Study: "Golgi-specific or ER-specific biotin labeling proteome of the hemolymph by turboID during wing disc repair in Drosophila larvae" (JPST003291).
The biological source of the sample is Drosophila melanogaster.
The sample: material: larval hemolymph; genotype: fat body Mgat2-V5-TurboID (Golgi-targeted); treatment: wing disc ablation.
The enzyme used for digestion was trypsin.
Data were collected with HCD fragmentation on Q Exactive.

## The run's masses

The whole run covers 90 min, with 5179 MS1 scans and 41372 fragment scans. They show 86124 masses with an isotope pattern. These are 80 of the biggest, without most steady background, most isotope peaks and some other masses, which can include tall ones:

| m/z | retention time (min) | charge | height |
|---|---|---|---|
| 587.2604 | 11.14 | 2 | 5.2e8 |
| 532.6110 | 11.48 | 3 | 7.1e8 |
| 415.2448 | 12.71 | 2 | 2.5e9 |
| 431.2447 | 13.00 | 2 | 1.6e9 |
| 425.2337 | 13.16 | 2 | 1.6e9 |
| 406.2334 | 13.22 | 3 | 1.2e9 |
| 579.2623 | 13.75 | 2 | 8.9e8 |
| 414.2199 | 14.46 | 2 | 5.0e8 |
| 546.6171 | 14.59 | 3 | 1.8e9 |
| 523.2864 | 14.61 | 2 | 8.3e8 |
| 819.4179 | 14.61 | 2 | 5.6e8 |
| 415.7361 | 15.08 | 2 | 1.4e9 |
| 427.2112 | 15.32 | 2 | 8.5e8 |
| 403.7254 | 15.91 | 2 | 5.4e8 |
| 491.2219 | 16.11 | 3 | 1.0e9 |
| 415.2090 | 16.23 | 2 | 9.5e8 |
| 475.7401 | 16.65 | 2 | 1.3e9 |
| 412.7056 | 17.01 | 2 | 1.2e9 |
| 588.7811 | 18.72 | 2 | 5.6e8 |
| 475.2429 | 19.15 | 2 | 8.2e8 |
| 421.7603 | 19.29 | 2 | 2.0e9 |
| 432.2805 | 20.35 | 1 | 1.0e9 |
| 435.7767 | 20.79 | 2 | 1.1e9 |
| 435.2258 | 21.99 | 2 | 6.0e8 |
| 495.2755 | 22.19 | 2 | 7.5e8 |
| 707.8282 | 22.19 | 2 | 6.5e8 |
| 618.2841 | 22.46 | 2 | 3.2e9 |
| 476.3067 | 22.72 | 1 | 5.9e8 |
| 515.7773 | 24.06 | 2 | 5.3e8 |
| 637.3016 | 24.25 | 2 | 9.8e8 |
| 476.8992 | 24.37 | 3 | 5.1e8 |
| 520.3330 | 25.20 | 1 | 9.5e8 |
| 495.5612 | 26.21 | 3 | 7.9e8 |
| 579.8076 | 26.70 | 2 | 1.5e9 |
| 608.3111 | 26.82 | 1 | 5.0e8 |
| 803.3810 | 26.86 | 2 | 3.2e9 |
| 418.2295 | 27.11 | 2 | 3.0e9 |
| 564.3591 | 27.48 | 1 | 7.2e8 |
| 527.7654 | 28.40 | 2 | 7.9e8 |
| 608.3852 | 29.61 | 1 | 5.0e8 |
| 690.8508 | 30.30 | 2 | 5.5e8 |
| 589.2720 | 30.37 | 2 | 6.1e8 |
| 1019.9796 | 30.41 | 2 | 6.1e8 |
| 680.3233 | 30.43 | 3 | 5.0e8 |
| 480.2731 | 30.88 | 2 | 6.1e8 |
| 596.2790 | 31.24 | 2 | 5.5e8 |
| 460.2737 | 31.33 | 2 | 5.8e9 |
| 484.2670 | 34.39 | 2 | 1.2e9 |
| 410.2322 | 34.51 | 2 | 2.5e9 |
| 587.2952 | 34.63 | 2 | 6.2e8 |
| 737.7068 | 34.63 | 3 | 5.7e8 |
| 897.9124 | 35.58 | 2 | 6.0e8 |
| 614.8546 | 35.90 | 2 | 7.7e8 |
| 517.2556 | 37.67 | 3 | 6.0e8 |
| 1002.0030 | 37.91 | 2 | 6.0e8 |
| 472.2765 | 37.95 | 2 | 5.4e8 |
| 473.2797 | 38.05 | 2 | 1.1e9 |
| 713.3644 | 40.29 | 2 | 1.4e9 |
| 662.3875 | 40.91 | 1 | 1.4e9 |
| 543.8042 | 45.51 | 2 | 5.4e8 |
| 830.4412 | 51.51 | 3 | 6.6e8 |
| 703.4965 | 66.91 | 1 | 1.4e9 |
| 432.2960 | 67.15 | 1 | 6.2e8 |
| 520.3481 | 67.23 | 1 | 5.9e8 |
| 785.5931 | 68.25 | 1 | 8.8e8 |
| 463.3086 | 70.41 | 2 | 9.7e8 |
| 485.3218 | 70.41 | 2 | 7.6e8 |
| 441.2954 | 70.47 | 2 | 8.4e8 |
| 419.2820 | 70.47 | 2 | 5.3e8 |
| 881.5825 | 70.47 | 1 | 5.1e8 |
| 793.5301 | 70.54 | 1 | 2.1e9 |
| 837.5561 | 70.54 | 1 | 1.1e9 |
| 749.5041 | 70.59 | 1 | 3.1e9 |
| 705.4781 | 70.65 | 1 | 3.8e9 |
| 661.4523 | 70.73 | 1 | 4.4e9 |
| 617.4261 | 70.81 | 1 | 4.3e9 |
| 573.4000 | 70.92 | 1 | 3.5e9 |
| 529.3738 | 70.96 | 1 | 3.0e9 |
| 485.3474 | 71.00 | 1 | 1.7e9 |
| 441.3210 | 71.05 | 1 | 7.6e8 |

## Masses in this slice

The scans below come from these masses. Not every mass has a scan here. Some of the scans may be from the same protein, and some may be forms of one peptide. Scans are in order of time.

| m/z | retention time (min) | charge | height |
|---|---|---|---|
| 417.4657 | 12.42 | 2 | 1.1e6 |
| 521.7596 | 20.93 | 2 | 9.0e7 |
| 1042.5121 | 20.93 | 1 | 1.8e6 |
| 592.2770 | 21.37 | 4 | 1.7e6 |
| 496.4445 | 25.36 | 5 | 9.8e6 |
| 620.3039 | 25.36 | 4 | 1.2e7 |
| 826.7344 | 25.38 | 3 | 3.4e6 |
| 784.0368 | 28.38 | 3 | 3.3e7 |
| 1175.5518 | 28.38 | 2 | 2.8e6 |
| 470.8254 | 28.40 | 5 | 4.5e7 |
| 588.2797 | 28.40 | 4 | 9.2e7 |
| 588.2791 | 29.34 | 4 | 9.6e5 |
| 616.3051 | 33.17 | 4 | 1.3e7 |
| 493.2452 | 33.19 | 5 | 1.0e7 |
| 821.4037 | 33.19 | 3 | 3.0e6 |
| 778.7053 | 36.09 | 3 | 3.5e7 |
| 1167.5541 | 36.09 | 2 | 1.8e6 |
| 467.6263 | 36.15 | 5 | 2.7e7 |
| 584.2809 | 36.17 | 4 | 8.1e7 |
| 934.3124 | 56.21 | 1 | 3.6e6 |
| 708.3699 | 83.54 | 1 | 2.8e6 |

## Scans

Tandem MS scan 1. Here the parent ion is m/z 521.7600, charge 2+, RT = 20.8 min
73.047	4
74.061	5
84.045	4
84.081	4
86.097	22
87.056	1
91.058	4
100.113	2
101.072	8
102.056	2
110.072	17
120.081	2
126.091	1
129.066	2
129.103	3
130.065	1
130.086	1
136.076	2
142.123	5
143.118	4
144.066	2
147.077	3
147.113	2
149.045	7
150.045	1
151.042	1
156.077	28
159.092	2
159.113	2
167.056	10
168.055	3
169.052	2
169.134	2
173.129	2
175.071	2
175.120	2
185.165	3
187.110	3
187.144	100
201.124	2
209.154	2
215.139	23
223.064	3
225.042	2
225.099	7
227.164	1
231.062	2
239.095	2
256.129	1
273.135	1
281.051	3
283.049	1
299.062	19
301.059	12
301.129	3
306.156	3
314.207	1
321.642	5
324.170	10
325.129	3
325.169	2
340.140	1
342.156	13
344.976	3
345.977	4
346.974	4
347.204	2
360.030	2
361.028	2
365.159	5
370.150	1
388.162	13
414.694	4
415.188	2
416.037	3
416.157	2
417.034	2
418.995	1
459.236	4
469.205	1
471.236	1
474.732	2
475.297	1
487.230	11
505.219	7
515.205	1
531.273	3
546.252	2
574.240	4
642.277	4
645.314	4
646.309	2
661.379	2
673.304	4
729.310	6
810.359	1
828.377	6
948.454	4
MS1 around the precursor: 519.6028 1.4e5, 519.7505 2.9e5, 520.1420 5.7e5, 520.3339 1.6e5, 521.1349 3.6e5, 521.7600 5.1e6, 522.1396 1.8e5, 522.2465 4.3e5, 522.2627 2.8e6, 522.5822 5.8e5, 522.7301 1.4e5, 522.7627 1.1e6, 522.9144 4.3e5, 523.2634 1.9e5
Top candidate: TIVSHYWH (prob. 0.99)
Fragment ions: 156.077 -> y1+; 342.156 -> y2+; 505.219 -> y3+; 642.277 -> y4+; 321.642 -> y4++; 729.310 -> y5+; 365.159 -> y5++; 828.377 -> y6+; 414.694 -> y6++; 471.236 -> y7++; 215.139 -> b2+; 314.207 -> b3+; 74.061 -> a1+; 187.144 -> a2+; 225.099 -> int SH; 273.135 -> int HY-CO; 301.129 -> int HY; 370.150 -> int SHY-H2O; 388.162 -> int SHY; 487.230 -> int VSHY; 574.240 -> int SHYW; 86.097 -> immonium L/I; 110.072 -> immonium H; 136.076 -> immonium Y; 159.092 -> immonium W

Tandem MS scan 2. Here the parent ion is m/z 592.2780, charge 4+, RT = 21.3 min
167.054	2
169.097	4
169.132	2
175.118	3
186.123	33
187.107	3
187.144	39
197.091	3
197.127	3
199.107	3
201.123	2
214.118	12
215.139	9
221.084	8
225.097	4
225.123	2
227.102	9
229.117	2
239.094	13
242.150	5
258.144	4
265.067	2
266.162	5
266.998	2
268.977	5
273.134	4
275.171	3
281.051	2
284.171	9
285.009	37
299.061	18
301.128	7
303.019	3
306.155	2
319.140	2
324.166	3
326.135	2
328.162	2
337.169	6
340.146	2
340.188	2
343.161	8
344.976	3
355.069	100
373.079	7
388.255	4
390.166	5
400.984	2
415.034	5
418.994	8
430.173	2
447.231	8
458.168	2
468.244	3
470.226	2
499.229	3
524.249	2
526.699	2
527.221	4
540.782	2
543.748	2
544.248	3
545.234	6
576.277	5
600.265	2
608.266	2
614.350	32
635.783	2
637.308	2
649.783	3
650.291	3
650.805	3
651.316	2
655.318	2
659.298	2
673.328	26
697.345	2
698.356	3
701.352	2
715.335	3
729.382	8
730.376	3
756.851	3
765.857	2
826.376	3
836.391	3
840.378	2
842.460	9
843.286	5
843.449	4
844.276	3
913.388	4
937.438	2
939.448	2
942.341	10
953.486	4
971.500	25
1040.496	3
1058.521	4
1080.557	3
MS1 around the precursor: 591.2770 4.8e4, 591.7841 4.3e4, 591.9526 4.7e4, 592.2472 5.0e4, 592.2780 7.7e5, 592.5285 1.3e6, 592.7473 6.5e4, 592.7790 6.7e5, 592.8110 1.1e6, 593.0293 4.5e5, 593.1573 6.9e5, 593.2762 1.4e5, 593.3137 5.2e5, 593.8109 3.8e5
Top candidate: TIVSHYW[Oxidation]HLM[Oxidation]ETYPEYHK (prob. 0.65)
Fragment ions: 284.171 -> y2+; 447.231 -> y3+; 576.277 -> y4+; 673.328 -> y5+; 337.169 -> y5++; 836.391 -> y6+; 937.438 -> y7+; 215.139 -> b2+; 701.352 -> b6+; 1040.496 -> b8+; 650.805 -> b10++; 715.335 -> b11++; 765.857 -> b12++; 266.162 -> y2-H2O+; 655.318 -> y5-H2O+; 328.162 -> y5-H2O++; 197.127 -> b2-H2O+; 756.851 -> b12-H2O++; 187.144 -> a2+

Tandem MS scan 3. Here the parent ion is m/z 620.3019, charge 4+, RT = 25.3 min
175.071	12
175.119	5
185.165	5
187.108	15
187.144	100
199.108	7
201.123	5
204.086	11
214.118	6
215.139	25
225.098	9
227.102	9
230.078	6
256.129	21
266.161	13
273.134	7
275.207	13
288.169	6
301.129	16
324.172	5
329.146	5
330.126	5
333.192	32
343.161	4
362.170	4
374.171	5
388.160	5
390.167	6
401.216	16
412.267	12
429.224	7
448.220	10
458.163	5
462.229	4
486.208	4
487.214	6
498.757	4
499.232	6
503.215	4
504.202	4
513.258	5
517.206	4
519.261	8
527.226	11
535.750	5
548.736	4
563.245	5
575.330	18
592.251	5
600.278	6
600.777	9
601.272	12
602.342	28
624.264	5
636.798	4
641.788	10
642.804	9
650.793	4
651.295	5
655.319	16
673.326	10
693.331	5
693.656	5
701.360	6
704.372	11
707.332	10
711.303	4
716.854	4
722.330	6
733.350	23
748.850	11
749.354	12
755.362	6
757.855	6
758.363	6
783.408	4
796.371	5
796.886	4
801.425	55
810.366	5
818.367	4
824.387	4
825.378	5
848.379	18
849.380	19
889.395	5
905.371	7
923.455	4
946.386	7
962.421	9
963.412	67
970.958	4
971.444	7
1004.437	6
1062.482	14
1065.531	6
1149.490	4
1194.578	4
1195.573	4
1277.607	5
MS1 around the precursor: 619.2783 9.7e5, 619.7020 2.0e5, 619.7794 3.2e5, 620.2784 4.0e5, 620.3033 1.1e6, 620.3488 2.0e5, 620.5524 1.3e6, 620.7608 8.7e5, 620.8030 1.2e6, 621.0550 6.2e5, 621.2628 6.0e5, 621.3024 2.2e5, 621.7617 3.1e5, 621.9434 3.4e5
Top candidate: TIVSHYWHLM[Oxidation]ETYPEYHKK (prob. 0.99)
Fragment ions: 275.207 -> y2+; 412.267 -> y3+; 575.330 -> y4+; 288.169 -> y4++; 704.372 -> y5+; 801.425 -> y6+; 401.216 -> y6++; 1065.531 -> y8+; 1194.578 -> y9+; 796.371 -> y12++; 970.958 -> y14++; 693.331 -> y15+++; 722.330 -> y16+++; 755.362 -> y17+++; 215.139 -> b2+; 701.360 -> b6+; 642.804 -> b10++; 707.332 -> b11++; 757.855 -> b12++; 783.408 -> y6-H2O+; 1277.607 -> y10-CH4SO+; 962.421 -> y14-NH3++; 748.850 -> b12-H2O++; 187.144 -> a2+; 362.170 -> int TYP; 388.160 -> int SHY; 390.167 -> int LM[Oxidation]E; 429.224 -> int YHK; 527.226 -> int HLM[Oxidation]E; 624.264 -> int HYWH; 655.319 -> int PEYHK; 749.354 -> b12-H2O++ isotope; 758.363 -> b12++ isotope; 1195.573 -> y9+ isotope

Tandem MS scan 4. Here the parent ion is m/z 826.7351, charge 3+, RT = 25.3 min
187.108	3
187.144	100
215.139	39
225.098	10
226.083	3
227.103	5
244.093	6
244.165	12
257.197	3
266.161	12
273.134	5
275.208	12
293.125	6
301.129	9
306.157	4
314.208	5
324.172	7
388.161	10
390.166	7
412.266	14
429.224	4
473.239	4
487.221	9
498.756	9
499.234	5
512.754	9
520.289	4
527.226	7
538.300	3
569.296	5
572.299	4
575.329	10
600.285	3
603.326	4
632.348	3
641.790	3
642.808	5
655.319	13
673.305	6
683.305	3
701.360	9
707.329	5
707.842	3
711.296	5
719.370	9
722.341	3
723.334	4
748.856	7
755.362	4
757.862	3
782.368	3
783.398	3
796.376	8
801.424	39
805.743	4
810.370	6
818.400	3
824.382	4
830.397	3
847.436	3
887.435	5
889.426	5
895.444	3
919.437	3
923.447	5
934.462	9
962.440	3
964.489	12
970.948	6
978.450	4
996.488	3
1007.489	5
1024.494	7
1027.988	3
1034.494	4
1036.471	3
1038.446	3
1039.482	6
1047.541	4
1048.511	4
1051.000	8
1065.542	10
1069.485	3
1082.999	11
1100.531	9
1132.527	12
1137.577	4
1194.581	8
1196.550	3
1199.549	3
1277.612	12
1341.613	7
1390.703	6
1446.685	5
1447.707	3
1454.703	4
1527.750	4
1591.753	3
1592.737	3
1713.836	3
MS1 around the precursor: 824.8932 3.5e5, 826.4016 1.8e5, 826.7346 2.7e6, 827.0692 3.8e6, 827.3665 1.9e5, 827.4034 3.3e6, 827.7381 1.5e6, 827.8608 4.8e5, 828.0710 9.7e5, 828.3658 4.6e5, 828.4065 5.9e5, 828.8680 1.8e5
The same neutral mass as scan 3, at another charge and at about the same time. Recurring here: scan 3's y3+, y4+, y6+, y8+, y9+, y12++, y14++ and y17+++.
Top candidate: TIVSHYWHLM[Oxidation]ETYPEYHKK (prob. 0.99)
Fragment ions: 275.208 -> y2+; 412.266 -> y3+; 575.329 -> y4+; 801.424 -> y6+; 964.489 -> y7+; 1065.542 -> y8+; 1194.581 -> y9+; 1341.613 -> y10+; 1454.703 -> y11+; 1591.753 -> y12+; 796.376 -> y12++; 889.426 -> y13++; 970.948 -> y14++; 1039.482 -> y15++; 1082.999 -> y16++; 1132.527 -> y17++; 755.362 -> y17+++; 215.139 -> b2+; 314.208 -> b3+; 538.300 -> b5+; 701.360 -> b6+; 887.435 -> b7+; 1024.494 -> b8+; 512.754 -> b8++; 1137.577 -> b9+; 569.296 -> b9++; 642.808 -> b10++; 707.329 -> b11++; 757.862 -> b12++; 257.197 -> y2-H2O+; 1048.511 -> y8-NH3+; 1277.612 -> y10-CH4SO+; 1390.703 -> y11-CH4SO+; 1527.750 -> y12-CH4SO+; 1713.836 -> y13-CH4SO+; 962.440 -> y14-NH3++; 1007.489 -> y15-CH4SO++; 1051.000 -> y16-CH4SO++; 1100.531 -> y17-CH4SO++; 520.289 -> b5-H2O+; 748.856 -> b12-H2O++; 830.397 -> b13-H2O++; 187.144 -> a2+; 187.108 -> int VS; 225.098 -> int SH; 227.103 -> int PE; 266.161 -> int HK; 273.134 -> int HY-CO; 301.129 -> int HY; 388.161 -> int SHY; 390.166 -> int LM[Oxidation]E; 429.224 -> int YHK; 527.226 -> int HLM[Oxidation]E; 655.319 -> int PEYHK

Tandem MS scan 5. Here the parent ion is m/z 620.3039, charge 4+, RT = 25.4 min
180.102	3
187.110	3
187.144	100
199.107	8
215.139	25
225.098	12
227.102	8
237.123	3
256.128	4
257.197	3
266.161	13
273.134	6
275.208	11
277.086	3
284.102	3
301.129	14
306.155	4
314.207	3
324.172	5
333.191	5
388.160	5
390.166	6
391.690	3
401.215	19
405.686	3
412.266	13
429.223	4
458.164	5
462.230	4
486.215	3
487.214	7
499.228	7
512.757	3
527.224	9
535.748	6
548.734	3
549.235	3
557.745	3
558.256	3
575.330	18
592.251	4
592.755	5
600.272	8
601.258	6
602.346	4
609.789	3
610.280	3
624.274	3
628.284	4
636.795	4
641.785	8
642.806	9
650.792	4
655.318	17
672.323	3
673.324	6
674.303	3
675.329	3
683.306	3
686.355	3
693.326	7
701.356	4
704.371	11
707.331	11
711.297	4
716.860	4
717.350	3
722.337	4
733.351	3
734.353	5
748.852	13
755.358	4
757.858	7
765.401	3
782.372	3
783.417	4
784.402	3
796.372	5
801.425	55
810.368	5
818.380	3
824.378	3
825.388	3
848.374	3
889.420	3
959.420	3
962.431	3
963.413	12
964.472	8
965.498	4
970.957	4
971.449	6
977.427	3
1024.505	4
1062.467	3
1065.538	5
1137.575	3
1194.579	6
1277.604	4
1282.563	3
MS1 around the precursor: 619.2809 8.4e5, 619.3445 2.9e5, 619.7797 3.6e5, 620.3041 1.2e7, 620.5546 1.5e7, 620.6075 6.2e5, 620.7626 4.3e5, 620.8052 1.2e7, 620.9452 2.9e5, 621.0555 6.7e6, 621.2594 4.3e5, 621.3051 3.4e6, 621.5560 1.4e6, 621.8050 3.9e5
The same neutral mass as scan 4, at another charge and at about the same time. Shared peaks include that scan's y4+, y6+, y8+, y9+, y12++, y13++, y14++ and y17+++.
Top candidate: TIVSHYWHLM[Oxidation]ETYPEYHKK (prob. 0.99)
Fragment ions: 275.208 -> y2+; 412.266 -> y3+; 575.330 -> y4+; 704.371 -> y5+; 801.425 -> y6+; 401.215 -> y6++; 1065.538 -> y8+; 1194.579 -> y9+; 796.372 -> y12++; 889.420 -> y13++; 970.957 -> y14++; 693.326 -> y15+++; 722.337 -> y16+++; 755.358 -> y17+++; 215.139 -> b2+; 314.207 -> b3+; 701.356 -> b6+; 1024.505 -> b8+; 512.757 -> b8++; 1137.575 -> b9+; 642.806 -> b10++; 707.331 -> b11++; 757.858 -> b12++; 257.197 -> y2-H2O+; 686.355 -> y5-H2O+; 783.417 -> y6-H2O+; 784.402 -> y6-NH3+; 962.431 -> y14-NH3++; 748.852 -> b12-H2O++; 187.144 -> a2+; 199.107 -> int PE-CO; 225.098 -> int SH; 227.102 -> int PE; 266.161 -> int HK; 273.134 -> int HY-CO; 277.086 -> int M[Oxidation]E; 301.129 -> int HY; 388.160 -> int SHY; 390.166 -> int LM[Oxidation]E; 429.223 -> int YHK; 527.224 -> int HLM[Oxidation]E; 655.318 -> int PEYHK

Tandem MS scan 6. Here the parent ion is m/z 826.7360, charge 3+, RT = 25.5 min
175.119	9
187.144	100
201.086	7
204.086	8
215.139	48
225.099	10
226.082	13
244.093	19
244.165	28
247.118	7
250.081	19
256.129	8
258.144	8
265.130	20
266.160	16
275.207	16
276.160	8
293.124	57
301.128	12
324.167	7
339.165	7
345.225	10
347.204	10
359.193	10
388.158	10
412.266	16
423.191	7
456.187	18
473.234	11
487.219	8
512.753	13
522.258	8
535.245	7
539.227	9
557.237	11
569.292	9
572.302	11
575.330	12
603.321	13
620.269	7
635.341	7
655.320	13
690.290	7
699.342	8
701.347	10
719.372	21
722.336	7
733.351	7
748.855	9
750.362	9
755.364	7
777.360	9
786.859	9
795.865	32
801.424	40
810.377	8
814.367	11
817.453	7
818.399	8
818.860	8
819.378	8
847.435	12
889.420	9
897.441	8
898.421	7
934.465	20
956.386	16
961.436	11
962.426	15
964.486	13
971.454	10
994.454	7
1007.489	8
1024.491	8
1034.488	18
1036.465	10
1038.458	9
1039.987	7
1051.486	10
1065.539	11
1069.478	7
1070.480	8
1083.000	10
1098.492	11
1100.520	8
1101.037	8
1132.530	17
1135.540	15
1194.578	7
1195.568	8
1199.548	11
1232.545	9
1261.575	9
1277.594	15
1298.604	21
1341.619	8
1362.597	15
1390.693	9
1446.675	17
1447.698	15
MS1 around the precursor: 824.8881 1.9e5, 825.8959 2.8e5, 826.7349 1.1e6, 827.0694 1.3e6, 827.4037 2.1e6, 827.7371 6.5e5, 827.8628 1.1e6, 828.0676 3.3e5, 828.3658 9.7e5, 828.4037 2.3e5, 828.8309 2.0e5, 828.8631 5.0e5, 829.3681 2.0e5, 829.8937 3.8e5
The same neutral mass as scan 5, at another charge and at about the same time. Shared peaks include that scan's y2+, y3+, y4+, y6+, y8+, y9+, y13++ and y16+++.
Top candidate: TIVSHYWHLM[Oxidation]ETYPEYHKK (prob. 0.99)
Fragment ions: 275.207 -> y2+; 412.266 -> y3+; 575.330 -> y4+; 801.424 -> y6+; 964.486 -> y7+; 1065.539 -> y8+; 1194.578 -> y9+; 1341.619 -> y10+; 889.420 -> y13++; 1083.000 -> y16++; 722.336 -> y16+++; 1132.530 -> y17++; 215.139 -> b2+; 1024.491 -> b8+; 512.753 -> b8++; 569.292 -> b9++; 1390.693 -> y11-CH4SO+; 748.855 -> b12-H2O++; 187.144 -> a2+; 324.167 -> int VSH; 388.158 -> int SHY; 655.320 -> int PEYHK

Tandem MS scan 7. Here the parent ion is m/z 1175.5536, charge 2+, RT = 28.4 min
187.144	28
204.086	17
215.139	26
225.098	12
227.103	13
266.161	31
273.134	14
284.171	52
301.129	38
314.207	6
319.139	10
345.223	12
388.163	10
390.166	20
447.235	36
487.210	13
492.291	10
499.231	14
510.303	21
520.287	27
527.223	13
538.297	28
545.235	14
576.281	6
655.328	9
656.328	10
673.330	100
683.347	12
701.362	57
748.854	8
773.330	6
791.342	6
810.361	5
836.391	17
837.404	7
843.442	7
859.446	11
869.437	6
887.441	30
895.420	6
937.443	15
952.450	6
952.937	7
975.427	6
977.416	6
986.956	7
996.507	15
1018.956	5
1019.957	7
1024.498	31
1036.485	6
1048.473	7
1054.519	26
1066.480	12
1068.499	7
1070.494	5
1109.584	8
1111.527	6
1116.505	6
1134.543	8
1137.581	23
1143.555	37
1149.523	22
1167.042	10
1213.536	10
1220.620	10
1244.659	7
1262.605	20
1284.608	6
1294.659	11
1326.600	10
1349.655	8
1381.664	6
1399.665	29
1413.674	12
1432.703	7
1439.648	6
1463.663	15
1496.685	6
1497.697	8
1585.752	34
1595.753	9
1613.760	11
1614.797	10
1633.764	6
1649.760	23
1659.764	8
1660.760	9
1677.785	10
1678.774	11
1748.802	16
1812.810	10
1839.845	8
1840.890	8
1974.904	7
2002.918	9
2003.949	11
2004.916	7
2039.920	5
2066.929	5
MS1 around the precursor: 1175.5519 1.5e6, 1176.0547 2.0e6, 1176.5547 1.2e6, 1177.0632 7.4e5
Relative to scan 3, this peptide measures about 128.09 Da lighter. Shared peaks include scan 3's b2+ and b6+. Shifted by that mass: that scan's y4+ to 447.235 (y3+ here), y5+ to 576.281 (y4+ here), y6+ to 673.330 (y5+ here), y8+ to 937.443 (y7+ here), y9+ to 1066.480 (y8+ here).
Top candidate: TIVSHYWHLM[Oxidation]ETYPEYHK (prob. 0.99)
Fragment ions: 284.171 -> y2+; 447.235 -> y3+; 576.281 -> y4+; 673.330 -> y5+; 836.391 -> y6+; 937.443 -> y7+; 1066.480 -> y8+; 1213.536 -> y9+; 1326.600 -> y10+; 1463.663 -> y11+; 1649.760 -> y12+; 1812.810 -> y13+; 975.427 -> y14++; 1018.956 -> y15++; 1068.499 -> y16++; 215.139 -> b2+; 314.207 -> b3+; 538.297 -> b5+; 701.362 -> b6+; 887.441 -> b7+; 1024.498 -> b8+; 1137.581 -> b9+; 1284.608 -> b10+; 1413.674 -> b11+; 1677.785 -> b13+; 952.450 -> b15++; 2066.929 -> b16+; 266.161 -> y2-H2O+; 655.328 -> y5-H2O+; 1048.473 -> y8-H2O+; 1149.523 -> y9-CH4SO+; 1262.605 -> y10-CH4SO+; 1399.665 -> y11-CH4SO+; 1585.752 -> y12-CH4SO+; 1748.802 -> y13-CH4SO+; 986.956 -> y15-CH4SO++; 1036.485 -> y16-CH4SO++; 1116.505 -> y17-NH3++; 520.287 -> b5-H2O+; 683.347 -> b6-H2O+; 869.437 -> b7-H2O+; 1220.620 -> b10-CH4SO+; 1349.655 -> b11-CH4SO+; 1496.685 -> b12-H2O+; 748.854 -> b12-H2O++; 1659.764 -> b13-H2O+; 187.144 -> a2+; 510.303 -> a5+; 859.446 -> a7+; 996.507 -> a8+; 1109.584 -> a9+; 1143.555 -> parent-CH4SO++; 1167.042 -> parent-NH3++; 225.098 -> int SH; 227.103 -> int PE; 273.134 -> int HY-CO; 301.129 -> int HY; 388.163 -> int SHY; 390.166 -> int YPE; 487.210 -> int HYW; 527.223 -> int PEYH; 1497.697 -> b12-H2O+ isotope; 1660.760 -> b13-H2O+ isotope; 1678.774 -> b13+ isotope

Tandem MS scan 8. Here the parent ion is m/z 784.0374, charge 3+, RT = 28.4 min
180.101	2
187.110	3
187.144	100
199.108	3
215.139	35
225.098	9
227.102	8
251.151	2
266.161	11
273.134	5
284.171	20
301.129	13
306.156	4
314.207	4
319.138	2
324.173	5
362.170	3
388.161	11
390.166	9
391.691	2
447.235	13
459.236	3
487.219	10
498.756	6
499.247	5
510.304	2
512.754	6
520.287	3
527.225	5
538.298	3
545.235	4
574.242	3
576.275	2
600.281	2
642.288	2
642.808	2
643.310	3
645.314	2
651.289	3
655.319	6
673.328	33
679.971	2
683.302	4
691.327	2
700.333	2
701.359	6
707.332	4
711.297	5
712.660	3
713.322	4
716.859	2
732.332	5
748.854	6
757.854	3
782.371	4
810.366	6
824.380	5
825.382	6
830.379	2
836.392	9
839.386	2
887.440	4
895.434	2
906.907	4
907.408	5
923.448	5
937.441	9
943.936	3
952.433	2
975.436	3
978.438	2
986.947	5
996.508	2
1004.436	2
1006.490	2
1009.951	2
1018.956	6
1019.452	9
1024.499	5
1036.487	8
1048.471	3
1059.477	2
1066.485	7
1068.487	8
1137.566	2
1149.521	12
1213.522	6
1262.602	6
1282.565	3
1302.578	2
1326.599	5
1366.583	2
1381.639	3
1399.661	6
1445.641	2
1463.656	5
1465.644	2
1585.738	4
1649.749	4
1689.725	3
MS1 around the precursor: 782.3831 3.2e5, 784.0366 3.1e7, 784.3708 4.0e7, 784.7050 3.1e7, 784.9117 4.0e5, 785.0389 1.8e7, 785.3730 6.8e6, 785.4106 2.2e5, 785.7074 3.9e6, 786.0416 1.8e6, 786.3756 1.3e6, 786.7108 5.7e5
The same neutral mass as scan 7, at another charge and at about the same time. Shared peaks include scan 7's y8+, y9+, y10+, y11+, y12+, y14++, y15++ and y16++.
Top candidate: TIVSHYWHLM[Oxidation]ETYPEYHK (prob. 0.99)
Fragment ions: 284.171 -> y2+; 447.235 -> y3+; 576.275 -> y4+; 673.328 -> y5+; 836.392 -> y6+; 937.441 -> y7+; 1066.485 -> y8+; 1213.522 -> y9+; 1326.599 -> y10+; 1463.656 -> y11+; 732.332 -> y11++; 1649.749 -> y12+; 825.382 -> y12++; 906.907 -> y13++; 975.436 -> y14++; 1018.956 -> y15++; 1068.487 -> y16++; 712.660 -> y16+++; 215.139 -> b2+; 314.207 -> b3+; 538.298 -> b5+; 701.359 -> b6+; 887.440 -> b7+; 1024.499 -> b8+; 512.754 -> b8++; 1137.566 -> b9+; 642.808 -> b10++; 707.332 -> b11++; 757.854 -> b12++; 839.386 -> b13++; 952.433 -> b15++; 266.161 -> y2-H2O+; 655.319 -> y5-H2O+; 1048.471 -> y8-H2O+; 1149.521 -> y9-CH4SO+; 1262.602 -> y10-CH4SO+; 1399.661 -> y11-CH4SO+; 1445.641 -> y11-H2O+; 700.333 -> y11-CH4SO++; 1585.738 -> y12-CH4SO+; 986.947 -> y15-CH4SO++; 1009.951 -> y15-H2O++; 1036.487 -> y16-CH4SO++; 1059.477 -> y16-H2O++; 520.287 -> b5-H2O+; 1006.490 -> b8-H2O+; 748.854 -> b12-H2O++; 830.379 -> b13-H2O++; 187.144 -> a2+; 510.304 -> a5+; 996.508 -> a8+; 187.110 -> int VS; 199.108 -> int PE-CO; 225.098 -> int SH; 227.102 -> int PE; 251.151 -> int HL; 273.134 -> int HY-CO; 301.129 -> int HY; 362.170 -> int TYP; 388.161 -> int SHY; 390.166 -> int LM[Oxidation]E; 527.225 -> int HLM[Oxidation]E; 574.242 -> int SHYW; 643.310 -> b10++ isotope; 907.408 -> y13++ isotope; 1019.452 -> y15++ isotope

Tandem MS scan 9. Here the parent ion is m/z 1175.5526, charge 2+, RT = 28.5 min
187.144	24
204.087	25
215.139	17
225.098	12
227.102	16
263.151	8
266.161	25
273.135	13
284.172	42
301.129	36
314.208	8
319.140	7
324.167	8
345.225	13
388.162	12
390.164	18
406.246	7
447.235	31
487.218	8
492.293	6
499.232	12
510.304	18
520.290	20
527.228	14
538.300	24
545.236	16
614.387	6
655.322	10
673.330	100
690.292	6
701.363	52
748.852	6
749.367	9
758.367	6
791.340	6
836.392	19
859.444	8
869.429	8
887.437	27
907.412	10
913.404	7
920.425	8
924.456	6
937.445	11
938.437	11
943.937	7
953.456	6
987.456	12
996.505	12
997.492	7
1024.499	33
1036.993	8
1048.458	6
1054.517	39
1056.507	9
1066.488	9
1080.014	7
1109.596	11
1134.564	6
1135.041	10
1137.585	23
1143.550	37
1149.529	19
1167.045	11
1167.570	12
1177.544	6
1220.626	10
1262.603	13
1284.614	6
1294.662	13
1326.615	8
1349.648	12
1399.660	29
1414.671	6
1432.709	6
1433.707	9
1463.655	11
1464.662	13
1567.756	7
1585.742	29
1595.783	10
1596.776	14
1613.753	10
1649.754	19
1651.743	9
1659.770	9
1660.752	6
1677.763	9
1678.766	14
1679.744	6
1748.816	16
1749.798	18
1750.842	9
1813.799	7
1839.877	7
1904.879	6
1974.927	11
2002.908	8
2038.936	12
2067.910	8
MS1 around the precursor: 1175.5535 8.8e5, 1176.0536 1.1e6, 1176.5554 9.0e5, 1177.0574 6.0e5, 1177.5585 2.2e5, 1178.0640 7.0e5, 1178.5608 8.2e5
The same neutral mass as scan 8, at another charge and at about the same time. The peaks in common include scan 8's y3+, y5+, y6+, y7+, y8+, y10+, y11+ and y12+.
Top candidate: TIVSHYWHLM[Oxidation]ETYPEYHK (prob. 0.99)
Fragment ions: 284.172 -> y2+; 447.235 -> y3+; 673.330 -> y5+; 836.392 -> y6+; 937.445 -> y7+; 1066.488 -> y8+; 1326.615 -> y10+; 1463.655 -> y11+; 1649.754 -> y12+; 215.139 -> b2+; 314.208 -> b3+; 538.300 -> b5+; 701.363 -> b6+; 887.437 -> b7+; 1024.499 -> b8+; 1137.585 -> b9+; 1284.614 -> b10+; 1677.763 -> b13+; 266.161 -> y2-H2O+; 655.322 -> y5-H2O+; 920.425 -> y7-NH3+; 1048.458 -> y8-H2O+; 1149.529 -> y9-CH4SO+; 1262.603 -> y10-CH4SO+; 1399.660 -> y11-CH4SO+; 1585.742 -> y12-CH4SO+; 1748.816 -> y13-CH4SO+; 520.290 -> b5-H2O+; 869.429 -> b7-H2O+; 1220.626 -> b10-CH4SO+; 748.852 -> b12-H2O++; 1659.770 -> b13-H2O+; 1839.877 -> b15-CH4SO+; 187.144 -> a2+; 510.304 -> a5+; 859.444 -> a7+; 996.505 -> a8+; 1109.596 -> a9+; 1143.550 -> parent-CH4SO++; 1167.045 -> parent-NH3++; 324.167 -> int VSH; 388.162 -> int SHY; 390.164 -> int YPE; 527.228 -> int HLM[Oxidation]E; 1464.662 -> y11+ isotope; 1678.766 -> b13+ isotope

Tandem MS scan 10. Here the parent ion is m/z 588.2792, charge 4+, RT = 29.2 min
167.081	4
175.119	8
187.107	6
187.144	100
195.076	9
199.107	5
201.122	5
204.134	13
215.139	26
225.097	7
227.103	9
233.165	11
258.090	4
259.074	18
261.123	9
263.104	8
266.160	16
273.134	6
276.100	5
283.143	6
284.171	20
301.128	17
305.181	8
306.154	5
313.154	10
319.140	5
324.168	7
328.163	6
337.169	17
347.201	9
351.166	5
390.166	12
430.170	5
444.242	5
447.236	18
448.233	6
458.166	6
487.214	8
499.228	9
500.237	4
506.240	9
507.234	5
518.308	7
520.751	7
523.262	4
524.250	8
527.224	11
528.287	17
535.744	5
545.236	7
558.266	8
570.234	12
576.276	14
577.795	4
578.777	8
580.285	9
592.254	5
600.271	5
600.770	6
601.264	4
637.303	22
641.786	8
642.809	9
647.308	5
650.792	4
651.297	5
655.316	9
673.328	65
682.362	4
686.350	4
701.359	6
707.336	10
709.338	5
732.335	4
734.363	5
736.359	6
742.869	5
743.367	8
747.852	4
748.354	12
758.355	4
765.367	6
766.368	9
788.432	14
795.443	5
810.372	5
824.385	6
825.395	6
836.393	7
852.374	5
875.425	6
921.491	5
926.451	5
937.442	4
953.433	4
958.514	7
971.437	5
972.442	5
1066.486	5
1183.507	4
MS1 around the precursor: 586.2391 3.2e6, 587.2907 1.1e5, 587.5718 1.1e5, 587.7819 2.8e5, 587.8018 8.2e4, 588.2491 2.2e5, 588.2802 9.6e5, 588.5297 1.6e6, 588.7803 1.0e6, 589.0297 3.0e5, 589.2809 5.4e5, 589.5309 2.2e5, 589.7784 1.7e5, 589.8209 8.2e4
The same neutral mass as scan 8, at another charge. Shared peaks include scan 8's y2+, y3+, y4+, y5+, y6+, y7+, y8+ and y11++.
Top candidate: TIVSHYWHLM[Oxidation]ETYPEYHK (prob. 0.98)
Fragment ions: 284.171 -> y2+; 447.236 -> y3+; 576.276 -> y4+; 673.328 -> y5+; 337.169 -> y5++; 836.393 -> y6+; 937.442 -> y7+; 313.154 -> y7+++; 1066.486 -> y8+; 732.335 -> y11++; 215.139 -> b2+; 701.359 -> b6+; 642.809 -> b10++; 707.336 -> b11++; 266.160 -> y2-H2O+; 558.266 -> y4-H2O+; 655.316 -> y5-H2O+; 328.163 -> y5-H2O++; 187.144 -> a2+; 306.154 -> int VSH-H2O; 324.168 -> int VSH; 390.166 -> int LM[Oxidation]E; 430.170 -> int EYH; 527.224 -> int HLM[Oxidation]E

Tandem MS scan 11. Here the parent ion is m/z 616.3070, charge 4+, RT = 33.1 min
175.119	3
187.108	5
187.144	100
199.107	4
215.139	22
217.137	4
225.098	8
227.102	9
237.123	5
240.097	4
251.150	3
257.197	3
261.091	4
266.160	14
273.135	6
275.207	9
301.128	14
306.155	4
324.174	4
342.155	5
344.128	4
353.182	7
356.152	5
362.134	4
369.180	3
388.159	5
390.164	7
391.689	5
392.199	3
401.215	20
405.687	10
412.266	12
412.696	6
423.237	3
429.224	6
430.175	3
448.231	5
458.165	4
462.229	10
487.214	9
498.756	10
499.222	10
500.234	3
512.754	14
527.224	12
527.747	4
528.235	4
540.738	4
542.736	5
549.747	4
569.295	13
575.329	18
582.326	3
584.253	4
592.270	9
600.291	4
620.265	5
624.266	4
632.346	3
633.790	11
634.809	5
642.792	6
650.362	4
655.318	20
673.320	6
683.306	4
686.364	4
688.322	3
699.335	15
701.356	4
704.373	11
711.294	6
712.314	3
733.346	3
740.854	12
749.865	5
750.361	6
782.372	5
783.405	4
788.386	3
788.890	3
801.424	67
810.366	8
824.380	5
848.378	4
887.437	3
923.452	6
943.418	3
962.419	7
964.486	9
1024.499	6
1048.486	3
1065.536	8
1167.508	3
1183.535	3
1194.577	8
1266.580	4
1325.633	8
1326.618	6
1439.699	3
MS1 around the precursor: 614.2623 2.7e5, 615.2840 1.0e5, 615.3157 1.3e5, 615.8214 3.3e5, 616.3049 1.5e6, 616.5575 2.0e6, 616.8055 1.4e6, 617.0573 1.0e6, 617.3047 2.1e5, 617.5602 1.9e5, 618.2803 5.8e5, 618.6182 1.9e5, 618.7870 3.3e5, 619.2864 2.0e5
Compared with scan 3, the neutral mass is about 15.98 Da lighter. Recurring here: scan 3's y2+, y3+, y4+, y5+, y6+, y6++, y8+ and y9+. Shifted by that mass, divided by the ion's charge: scan 3's b10++ to 634.809, b11++ to 699.335, b12++ to 749.865, y12++ to 788.386.
Top candidate: TIVSHYWHLMETYPEYHKK (prob. 0.99)
Fragment ions: 275.207 -> y2+; 412.266 -> y3+; 575.329 -> y4+; 704.373 -> y5+; 801.424 -> y6+; 401.215 -> y6++; 964.486 -> y7+; 1065.536 -> y8+; 1194.577 -> y9+; 788.386 -> y12++; 215.139 -> b2+; 701.356 -> b6+; 887.437 -> b7+; 1024.499 -> b8+; 512.754 -> b8++; 569.295 -> b9++; 634.809 -> b10++; 699.335 -> b11++; 749.865 -> b12++; 257.197 -> y2-H2O+; 686.364 -> y5-H2O+; 740.854 -> b12-H2O++; 187.144 -> a2+; 187.108 -> int VS; 199.107 -> int PE-CO; 225.098 -> int SH; 227.102 -> int PE; 251.150 -> int HL; 261.091 -> int ME; 266.160 -> int HK; 273.135 -> int HY-CO; 301.128 -> int HY; 344.128 -> int MET-H2O; 362.134 -> int MET; 388.159 -> int SHY; 390.164 -> int YPE; 429.224 -> int YHK; 527.224 -> int PEYH; 600.291 -> int YWHL; 624.266 -> int HYWH; 655.318 -> int PEYHK; 750.361 -> b12++ isotope; 788.890 -> y12++ isotope

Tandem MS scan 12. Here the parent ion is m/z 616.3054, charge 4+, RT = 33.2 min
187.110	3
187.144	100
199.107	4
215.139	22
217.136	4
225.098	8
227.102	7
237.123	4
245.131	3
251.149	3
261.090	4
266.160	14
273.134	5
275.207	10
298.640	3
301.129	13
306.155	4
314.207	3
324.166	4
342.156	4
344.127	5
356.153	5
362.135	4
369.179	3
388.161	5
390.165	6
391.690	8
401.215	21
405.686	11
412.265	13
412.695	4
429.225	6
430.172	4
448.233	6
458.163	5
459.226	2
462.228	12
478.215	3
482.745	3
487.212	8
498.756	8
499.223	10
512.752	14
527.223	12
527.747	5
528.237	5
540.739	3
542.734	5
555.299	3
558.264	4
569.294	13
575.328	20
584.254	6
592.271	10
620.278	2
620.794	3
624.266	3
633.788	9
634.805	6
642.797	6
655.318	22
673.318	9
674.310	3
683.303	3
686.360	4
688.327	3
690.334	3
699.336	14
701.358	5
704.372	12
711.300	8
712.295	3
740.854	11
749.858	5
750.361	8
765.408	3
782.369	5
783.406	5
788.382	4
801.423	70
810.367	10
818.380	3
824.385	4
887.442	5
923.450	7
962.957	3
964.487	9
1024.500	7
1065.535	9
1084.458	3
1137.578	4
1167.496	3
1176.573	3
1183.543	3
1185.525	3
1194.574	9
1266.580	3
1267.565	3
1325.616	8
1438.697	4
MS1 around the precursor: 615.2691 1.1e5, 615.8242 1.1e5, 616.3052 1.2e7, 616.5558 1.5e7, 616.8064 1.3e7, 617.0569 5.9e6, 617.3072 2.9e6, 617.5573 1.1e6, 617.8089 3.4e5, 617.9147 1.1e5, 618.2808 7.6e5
The same precursor as scan 11 and at about the same time. The peaks in common include that scan's y4+, y5+, y6+, y6++, y7+, y8+, y9+ and y12++.
Top candidate: TIVSHYWHLMETYPEYHKK (prob. 0.99)
Fragment ions: 275.207 -> y2+; 412.265 -> y3+; 575.328 -> y4+; 704.372 -> y5+; 801.423 -> y6+; 401.215 -> y6++; 964.487 -> y7+; 482.745 -> y7++; 1065.535 -> y8+; 1194.574 -> y9+; 1325.616 -> y10+; 1438.697 -> y11+; 788.382 -> y12++; 962.957 -> y14++; 215.139 -> b2+; 314.207 -> b3+; 701.358 -> b6+; 887.442 -> b7+; 1024.500 -> b8+; 512.752 -> b8++; 1137.578 -> b9+; 569.294 -> b9++; 699.336 -> b11++; 749.858 -> b12++; 686.360 -> y5-H2O+; 783.406 -> y6-H2O+; 1176.573 -> y9-H2O+; 690.334 -> b11-H2O++; 740.854 -> b12-H2O++; 187.144 -> a2+; 199.107 -> int PE-CO; 217.136 -> int LM-CO; 225.098 -> int SH; 227.102 -> int PE; 245.131 -> int LM; 251.149 -> int HL; 261.090 -> int ME; 266.160 -> int HK; 273.134 -> int HY-CO; 301.129 -> int HY; 306.155 -> int VSH-H2O; 324.166 -> int VSH; 344.127 -> int MET-H2O; 362.135 -> int MET; 388.161 -> int SHY; 390.165 -> int YPE; 429.225 -> int YHK; 430.172 -> int EYH; 527.223 -> int PEYH; 558.264 -> int EYHK; 624.266 -> int HYWH; 655.318 -> int PEYHK; 750.361 -> b12++ isotope

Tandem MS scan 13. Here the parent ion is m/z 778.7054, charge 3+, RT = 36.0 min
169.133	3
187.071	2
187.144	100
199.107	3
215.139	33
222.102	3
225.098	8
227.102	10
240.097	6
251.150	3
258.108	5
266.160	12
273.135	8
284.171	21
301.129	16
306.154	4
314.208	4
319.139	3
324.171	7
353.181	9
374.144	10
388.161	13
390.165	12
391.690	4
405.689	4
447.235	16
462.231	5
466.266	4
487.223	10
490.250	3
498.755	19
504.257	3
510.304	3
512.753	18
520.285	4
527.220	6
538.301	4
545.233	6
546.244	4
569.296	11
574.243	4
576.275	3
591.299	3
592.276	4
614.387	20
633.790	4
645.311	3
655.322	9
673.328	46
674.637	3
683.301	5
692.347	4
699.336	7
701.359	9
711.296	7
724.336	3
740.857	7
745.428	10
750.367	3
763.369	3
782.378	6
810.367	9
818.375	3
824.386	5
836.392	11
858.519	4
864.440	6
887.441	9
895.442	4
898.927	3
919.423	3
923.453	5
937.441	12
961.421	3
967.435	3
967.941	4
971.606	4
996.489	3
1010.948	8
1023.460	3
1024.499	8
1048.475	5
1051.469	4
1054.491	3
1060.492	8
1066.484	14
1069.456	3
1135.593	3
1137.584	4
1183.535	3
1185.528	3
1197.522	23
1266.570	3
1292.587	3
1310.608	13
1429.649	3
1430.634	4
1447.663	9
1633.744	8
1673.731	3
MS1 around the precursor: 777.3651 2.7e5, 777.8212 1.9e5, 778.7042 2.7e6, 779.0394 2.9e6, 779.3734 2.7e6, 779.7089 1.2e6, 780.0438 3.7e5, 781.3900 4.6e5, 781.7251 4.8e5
Against scan 10, this peptide measures about 15.99 Da lighter. The peaks in common include that scan's b6+, y2+, y3+, y4+, y5+, y6+, y7+ and y8+. Moved by the same mass, divided by the ion's charge: scan 10's b11++ to 699.336, y11++ to 724.336.
Top candidate: TIVSHYWHLMETYPEYHK (prob. 0.99)
Fragment ions: 284.171 -> y2+; 447.235 -> y3+; 576.275 -> y4+; 673.328 -> y5+; 836.392 -> y6+; 937.441 -> y7+; 1066.484 -> y8+; 1197.522 -> y9+; 1310.608 -> y10+; 1447.663 -> y11+; 724.336 -> y11++; 1633.744 -> y12+; 967.435 -> y14++; 1010.948 -> y15++; 1060.492 -> y16++; 215.139 -> b2+; 314.208 -> b3+; 538.301 -> b5+; 701.359 -> b6+; 887.441 -> b7+; 1024.499 -> b8+; 512.753 -> b8++; 1137.584 -> b9+; 569.296 -> b9++; 699.336 -> b11++; 266.160 -> y2-H2O+; 655.322 -> y5-H2O+; 818.375 -> y6-H2O+; 919.423 -> y7-H2O+; 1048.475 -> y8-H2O+; 1292.587 -> y10-H2O+; 1429.649 -> y11-H2O+; 1430.634 -> y11-NH3+; 520.285 -> b5-H2O+; 740.857 -> b12-H2O++; 187.144 -> a2+; 510.304 -> a5+; 199.107 -> int PE-CO; 225.098 -> int SH; 227.102 -> int PE; 251.150 -> int HL; 273.135 -> int HY-CO; 301.129 -> int HY; 388.161 -> int SHY; 390.165 -> int YPE; 527.220 -> int PEYH; 574.243 -> int SHYW; 967.941 -> y14++ isotope

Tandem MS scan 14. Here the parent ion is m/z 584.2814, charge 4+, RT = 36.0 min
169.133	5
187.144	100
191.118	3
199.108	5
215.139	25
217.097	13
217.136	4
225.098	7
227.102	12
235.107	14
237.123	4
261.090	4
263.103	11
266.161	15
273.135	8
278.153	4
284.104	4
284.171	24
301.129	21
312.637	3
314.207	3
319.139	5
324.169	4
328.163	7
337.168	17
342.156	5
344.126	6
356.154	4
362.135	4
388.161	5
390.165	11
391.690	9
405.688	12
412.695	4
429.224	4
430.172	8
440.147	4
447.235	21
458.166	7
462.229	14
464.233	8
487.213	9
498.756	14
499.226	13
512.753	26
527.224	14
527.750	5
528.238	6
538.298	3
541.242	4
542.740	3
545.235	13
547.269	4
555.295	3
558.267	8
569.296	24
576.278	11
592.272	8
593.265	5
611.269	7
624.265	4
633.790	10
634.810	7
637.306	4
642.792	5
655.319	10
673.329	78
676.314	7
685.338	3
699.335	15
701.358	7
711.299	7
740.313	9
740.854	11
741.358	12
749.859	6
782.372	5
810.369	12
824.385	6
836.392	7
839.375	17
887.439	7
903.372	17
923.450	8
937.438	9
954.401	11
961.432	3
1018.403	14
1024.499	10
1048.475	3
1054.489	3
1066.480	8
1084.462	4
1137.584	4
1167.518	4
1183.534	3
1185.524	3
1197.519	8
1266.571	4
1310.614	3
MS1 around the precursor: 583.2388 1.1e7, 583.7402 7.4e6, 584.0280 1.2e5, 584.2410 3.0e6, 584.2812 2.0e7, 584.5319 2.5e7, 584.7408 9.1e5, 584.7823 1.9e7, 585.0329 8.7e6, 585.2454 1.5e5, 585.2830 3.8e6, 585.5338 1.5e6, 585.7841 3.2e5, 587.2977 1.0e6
The same neutral mass as scan 13, in a different charge state and at about the same time. Shared peaks include scan 13's y3+, y4+, y5+, y6+, y7+, y8+, y9+ and y10+.
Top candidate: TIVSHYWHLMETYPEYHK (prob. 0.99)
Fragment ions: 284.171 -> y2+; 447.235 -> y3+; 576.278 -> y4+; 673.329 -> y5+; 337.168 -> y5++; 836.392 -> y6+; 937.438 -> y7+; 1066.480 -> y8+; 1197.519 -> y9+; 1310.614 -> y10+; 215.139 -> b2+; 314.207 -> b3+; 538.298 -> b5+; 701.358 -> b6+; 887.439 -> b7+; 1024.499 -> b8+; 512.753 -> b8++; 1137.584 -> b9+; 569.296 -> b9++; 634.810 -> b10++; 699.335 -> b11++; 749.859 -> b12++; 266.161 -> y2-H2O+; 429.224 -> y3-H2O+; 558.267 -> y4-H2O+; 655.319 -> y5-H2O+; 328.163 -> y5-H2O++; 1048.475 -> y8-H2O+; 740.854 -> b12-H2O++; 187.144 -> a2+; 199.108 -> int PE-CO; 225.098 -> int SH; 227.102 -> int PE; 261.090 -> int ME; 273.135 -> int HY-CO; 301.129 -> int HY; 324.169 -> int VSH; 344.126 -> int MET-H2O; 362.135 -> int MET; 388.161 -> int SHY; 390.165 -> int YPE; 430.172 -> int EYH; 527.224 -> int PEYH; 624.265 -> int HYWH; 741.358 -> b12-H2O++ isotope
Probably co-isolated: FDYEM[Oxidation]WMK, 2+, precursor 583.24. Ions: 263.103 -> b2+; 278.153 -> y2+; 464.233 -> y3+; 611.269 -> y4+; 740.313 -> y5+; 903.372 -> y6+; 1018.403 -> y7+

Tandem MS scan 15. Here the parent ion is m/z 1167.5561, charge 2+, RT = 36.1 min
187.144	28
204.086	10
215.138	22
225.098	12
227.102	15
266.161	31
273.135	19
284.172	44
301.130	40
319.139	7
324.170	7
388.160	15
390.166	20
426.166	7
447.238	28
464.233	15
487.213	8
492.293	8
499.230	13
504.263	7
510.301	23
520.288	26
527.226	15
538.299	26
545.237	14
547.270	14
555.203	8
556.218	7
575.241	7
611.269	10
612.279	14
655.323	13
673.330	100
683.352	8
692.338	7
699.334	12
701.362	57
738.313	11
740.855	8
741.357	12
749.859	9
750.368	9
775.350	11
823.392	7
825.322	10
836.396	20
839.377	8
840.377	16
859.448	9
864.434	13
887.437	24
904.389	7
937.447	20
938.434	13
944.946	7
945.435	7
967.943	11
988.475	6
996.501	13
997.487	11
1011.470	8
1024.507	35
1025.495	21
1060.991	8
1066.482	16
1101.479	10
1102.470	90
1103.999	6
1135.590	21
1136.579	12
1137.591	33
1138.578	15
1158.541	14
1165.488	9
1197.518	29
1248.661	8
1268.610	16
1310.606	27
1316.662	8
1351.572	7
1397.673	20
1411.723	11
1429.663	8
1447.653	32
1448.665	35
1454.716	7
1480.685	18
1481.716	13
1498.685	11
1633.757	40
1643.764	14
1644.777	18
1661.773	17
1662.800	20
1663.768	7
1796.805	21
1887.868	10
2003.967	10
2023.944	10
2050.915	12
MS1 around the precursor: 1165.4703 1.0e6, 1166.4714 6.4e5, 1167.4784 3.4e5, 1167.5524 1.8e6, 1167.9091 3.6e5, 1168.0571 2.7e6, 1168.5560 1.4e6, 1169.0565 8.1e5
The same neutral mass as scan 14, at another charge and at about the same time. The peaks in common include that scan's y2+, y3+, y5+, y6+, y7+, y8+, y9+ and y10+.
Top candidate: TIVSHYWHLMETYPEYHK (prob. 0.99)
Fragment ions: 284.172 -> y2+; 447.238 -> y3+; 673.330 -> y5+; 836.396 -> y6+; 937.447 -> y7+; 1066.482 -> y8+; 1197.518 -> y9+; 1310.606 -> y10+; 1447.653 -> y11+; 1633.757 -> y12+; 1796.805 -> y13+; 215.138 -> b2+; 538.299 -> b5+; 701.362 -> b6+; 887.437 -> b7+; 1024.507 -> b8+; 1137.591 -> b9+; 1268.610 -> b10+; 1397.673 -> b11+; 699.334 -> b11++; 1498.685 -> b12+; 749.859 -> b12++; 1661.773 -> b13+; 1887.868 -> b15+; 2050.915 -> b16+; 266.161 -> y2-H2O+; 655.323 -> y5-H2O+; 1429.663 -> y11-H2O+; 520.288 -> b5-H2O+; 683.352 -> b6-H2O+; 1480.685 -> b12-H2O+; 740.855 -> b12-H2O++; 1643.764 -> b13-H2O+; 187.144 -> a2+; 510.301 -> a5+; 859.448 -> a7+; 996.501 -> a8+; 1158.541 -> parent-H2O++; 225.098 -> int SH; 227.102 -> int PE; 273.135 -> int HY-CO; 301.130 -> int HY; 388.160 -> int SHY; 390.166 -> int YPE; 527.226 -> int PEYH; 741.357 -> b12-H2O++ isotope; 750.368 -> b12++ isotope; 1448.665 -> y11+ isotope; 1644.777 -> b13-H2O+ isotope

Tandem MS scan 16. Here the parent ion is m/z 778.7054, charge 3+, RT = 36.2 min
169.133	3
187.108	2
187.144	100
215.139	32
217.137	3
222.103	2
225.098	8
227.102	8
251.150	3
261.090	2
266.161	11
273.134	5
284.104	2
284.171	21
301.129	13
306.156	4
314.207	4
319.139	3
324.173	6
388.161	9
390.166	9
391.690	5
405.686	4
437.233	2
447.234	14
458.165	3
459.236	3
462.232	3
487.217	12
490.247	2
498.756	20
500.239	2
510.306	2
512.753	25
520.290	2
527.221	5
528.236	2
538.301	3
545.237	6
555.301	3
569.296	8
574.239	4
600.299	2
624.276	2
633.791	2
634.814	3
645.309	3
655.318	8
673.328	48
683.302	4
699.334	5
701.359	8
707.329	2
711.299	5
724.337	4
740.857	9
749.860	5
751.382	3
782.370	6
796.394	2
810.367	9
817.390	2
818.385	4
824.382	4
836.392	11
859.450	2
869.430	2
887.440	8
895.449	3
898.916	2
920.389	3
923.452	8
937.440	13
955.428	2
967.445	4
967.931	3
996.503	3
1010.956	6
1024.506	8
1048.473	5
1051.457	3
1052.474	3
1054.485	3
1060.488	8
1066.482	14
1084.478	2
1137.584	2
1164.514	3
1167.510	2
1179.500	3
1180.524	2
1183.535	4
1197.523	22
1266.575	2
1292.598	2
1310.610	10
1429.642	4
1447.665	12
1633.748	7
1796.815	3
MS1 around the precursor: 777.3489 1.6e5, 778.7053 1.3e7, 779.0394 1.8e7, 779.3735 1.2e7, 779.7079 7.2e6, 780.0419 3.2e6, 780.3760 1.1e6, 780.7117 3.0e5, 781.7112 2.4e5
The same precursor as scan 13 and at about the same time. Shared peaks include scan 13's y9+, y10+, y11+, y11++, y12+, y14++, y15++ and y16++.
Top candidate: TIVSHYWHLMETYPEYHK (prob. 0.99)
Fragment ions: 284.171 -> y2+; 447.234 -> y3+; 673.328 -> y5+; 836.392 -> y6+; 937.440 -> y7+; 1066.482 -> y8+; 1197.523 -> y9+; 1310.610 -> y10+; 1447.665 -> y11+; 724.337 -> y11++; 1633.748 -> y12+; 1796.815 -> y13+; 898.916 -> y13++; 967.445 -> y14++; 1010.956 -> y15++; 1060.488 -> y16++; 707.329 -> y16+++; 215.139 -> b2+; 314.207 -> b3+; 538.301 -> b5+; 701.359 -> b6+; 887.440 -> b7+; 1024.506 -> b8+; 512.753 -> b8++; 1137.584 -> b9+; 569.296 -> b9++; 634.814 -> b10++; 699.334 -> b11++; 749.860 -> b12++; 266.161 -> y2-H2O+; 655.318 -> y5-H2O+; 818.385 -> y6-H2O+; 1048.473 -> y8-H2O+; 1292.598 -> y10-H2O+; 1429.642 -> y11-H2O+; 520.290 -> b5-H2O+; 869.430 -> b7-H2O+; 740.857 -> b12-H2O++; 187.144 -> a2+; 510.306 -> a5+; 859.450 -> a7+; 996.503 -> a8+; 187.108 -> int VS; 225.098 -> int SH; 227.102 -> int PE; 251.150 -> int HL; 261.090 -> int ME; 273.134 -> int HY-CO; 301.129 -> int HY; 388.161 -> int SHY; 390.166 -> int YPE; 527.221 -> int PEYH; 574.239 -> int SHYW

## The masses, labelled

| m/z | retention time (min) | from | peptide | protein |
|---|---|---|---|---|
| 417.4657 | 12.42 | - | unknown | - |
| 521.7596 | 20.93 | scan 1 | TIVSHYWH | Lsp2 |
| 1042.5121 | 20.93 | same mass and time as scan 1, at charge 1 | TIVSHYWH | Lsp2 |
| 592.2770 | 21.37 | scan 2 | TIVSHYW[Oxidation]HLM[Oxidation]ETYPEYHK (uncertain) | Lsp2, if the peptide is right |
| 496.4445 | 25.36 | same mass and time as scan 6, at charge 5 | TIVSHYWHLM[Oxidation]ETYPEYHKK | Lsp2 |
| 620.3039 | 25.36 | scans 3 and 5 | TIVSHYWHLM[Oxidation]ETYPEYHKK | Lsp2 |
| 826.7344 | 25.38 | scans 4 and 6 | TIVSHYWHLM[Oxidation]ETYPEYHKK | Lsp2 |
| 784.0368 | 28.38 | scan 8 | TIVSHYWHLM[Oxidation]ETYPEYHK | Lsp2 |
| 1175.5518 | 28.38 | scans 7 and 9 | TIVSHYWHLM[Oxidation]ETYPEYHK | Lsp2 |
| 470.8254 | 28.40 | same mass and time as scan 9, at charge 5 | TIVSHYWHLM[Oxidation]ETYPEYHK | Lsp2 |
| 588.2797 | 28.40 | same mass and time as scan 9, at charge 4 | TIVSHYWHLM[Oxidation]ETYPEYHK | Lsp2 |
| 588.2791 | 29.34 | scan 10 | TIVSHYWHLM[Oxidation]ETYPEYHK | Lsp2 |
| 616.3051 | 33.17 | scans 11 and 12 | TIVSHYWHLMETYPEYHKK | Lsp2 |
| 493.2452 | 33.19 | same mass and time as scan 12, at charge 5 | TIVSHYWHLMETYPEYHKK | Lsp2 |
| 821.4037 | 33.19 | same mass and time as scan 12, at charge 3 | TIVSHYWHLMETYPEYHKK | Lsp2 |
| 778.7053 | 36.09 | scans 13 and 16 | TIVSHYWHLMETYPEYHK | Lsp2 |
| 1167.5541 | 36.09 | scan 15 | TIVSHYWHLMETYPEYHK | Lsp2 |
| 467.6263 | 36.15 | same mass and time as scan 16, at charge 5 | TIVSHYWHLMETYPEYHK | Lsp2 |
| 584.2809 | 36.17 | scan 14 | TIVSHYWHLMETYPEYHK | Lsp2 |
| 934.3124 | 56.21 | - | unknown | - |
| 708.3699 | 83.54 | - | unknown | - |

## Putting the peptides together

- Scans 1, 3, 4, 5, 6, 7, 8, 9, 10, 11, 12, 13, 14, 15 and 16: 3 peptides of Larval serum protein 2 (Lsp2, Q24388). These scans cover residues 415-433 of its 701 residues. Scan 2 may belong here too.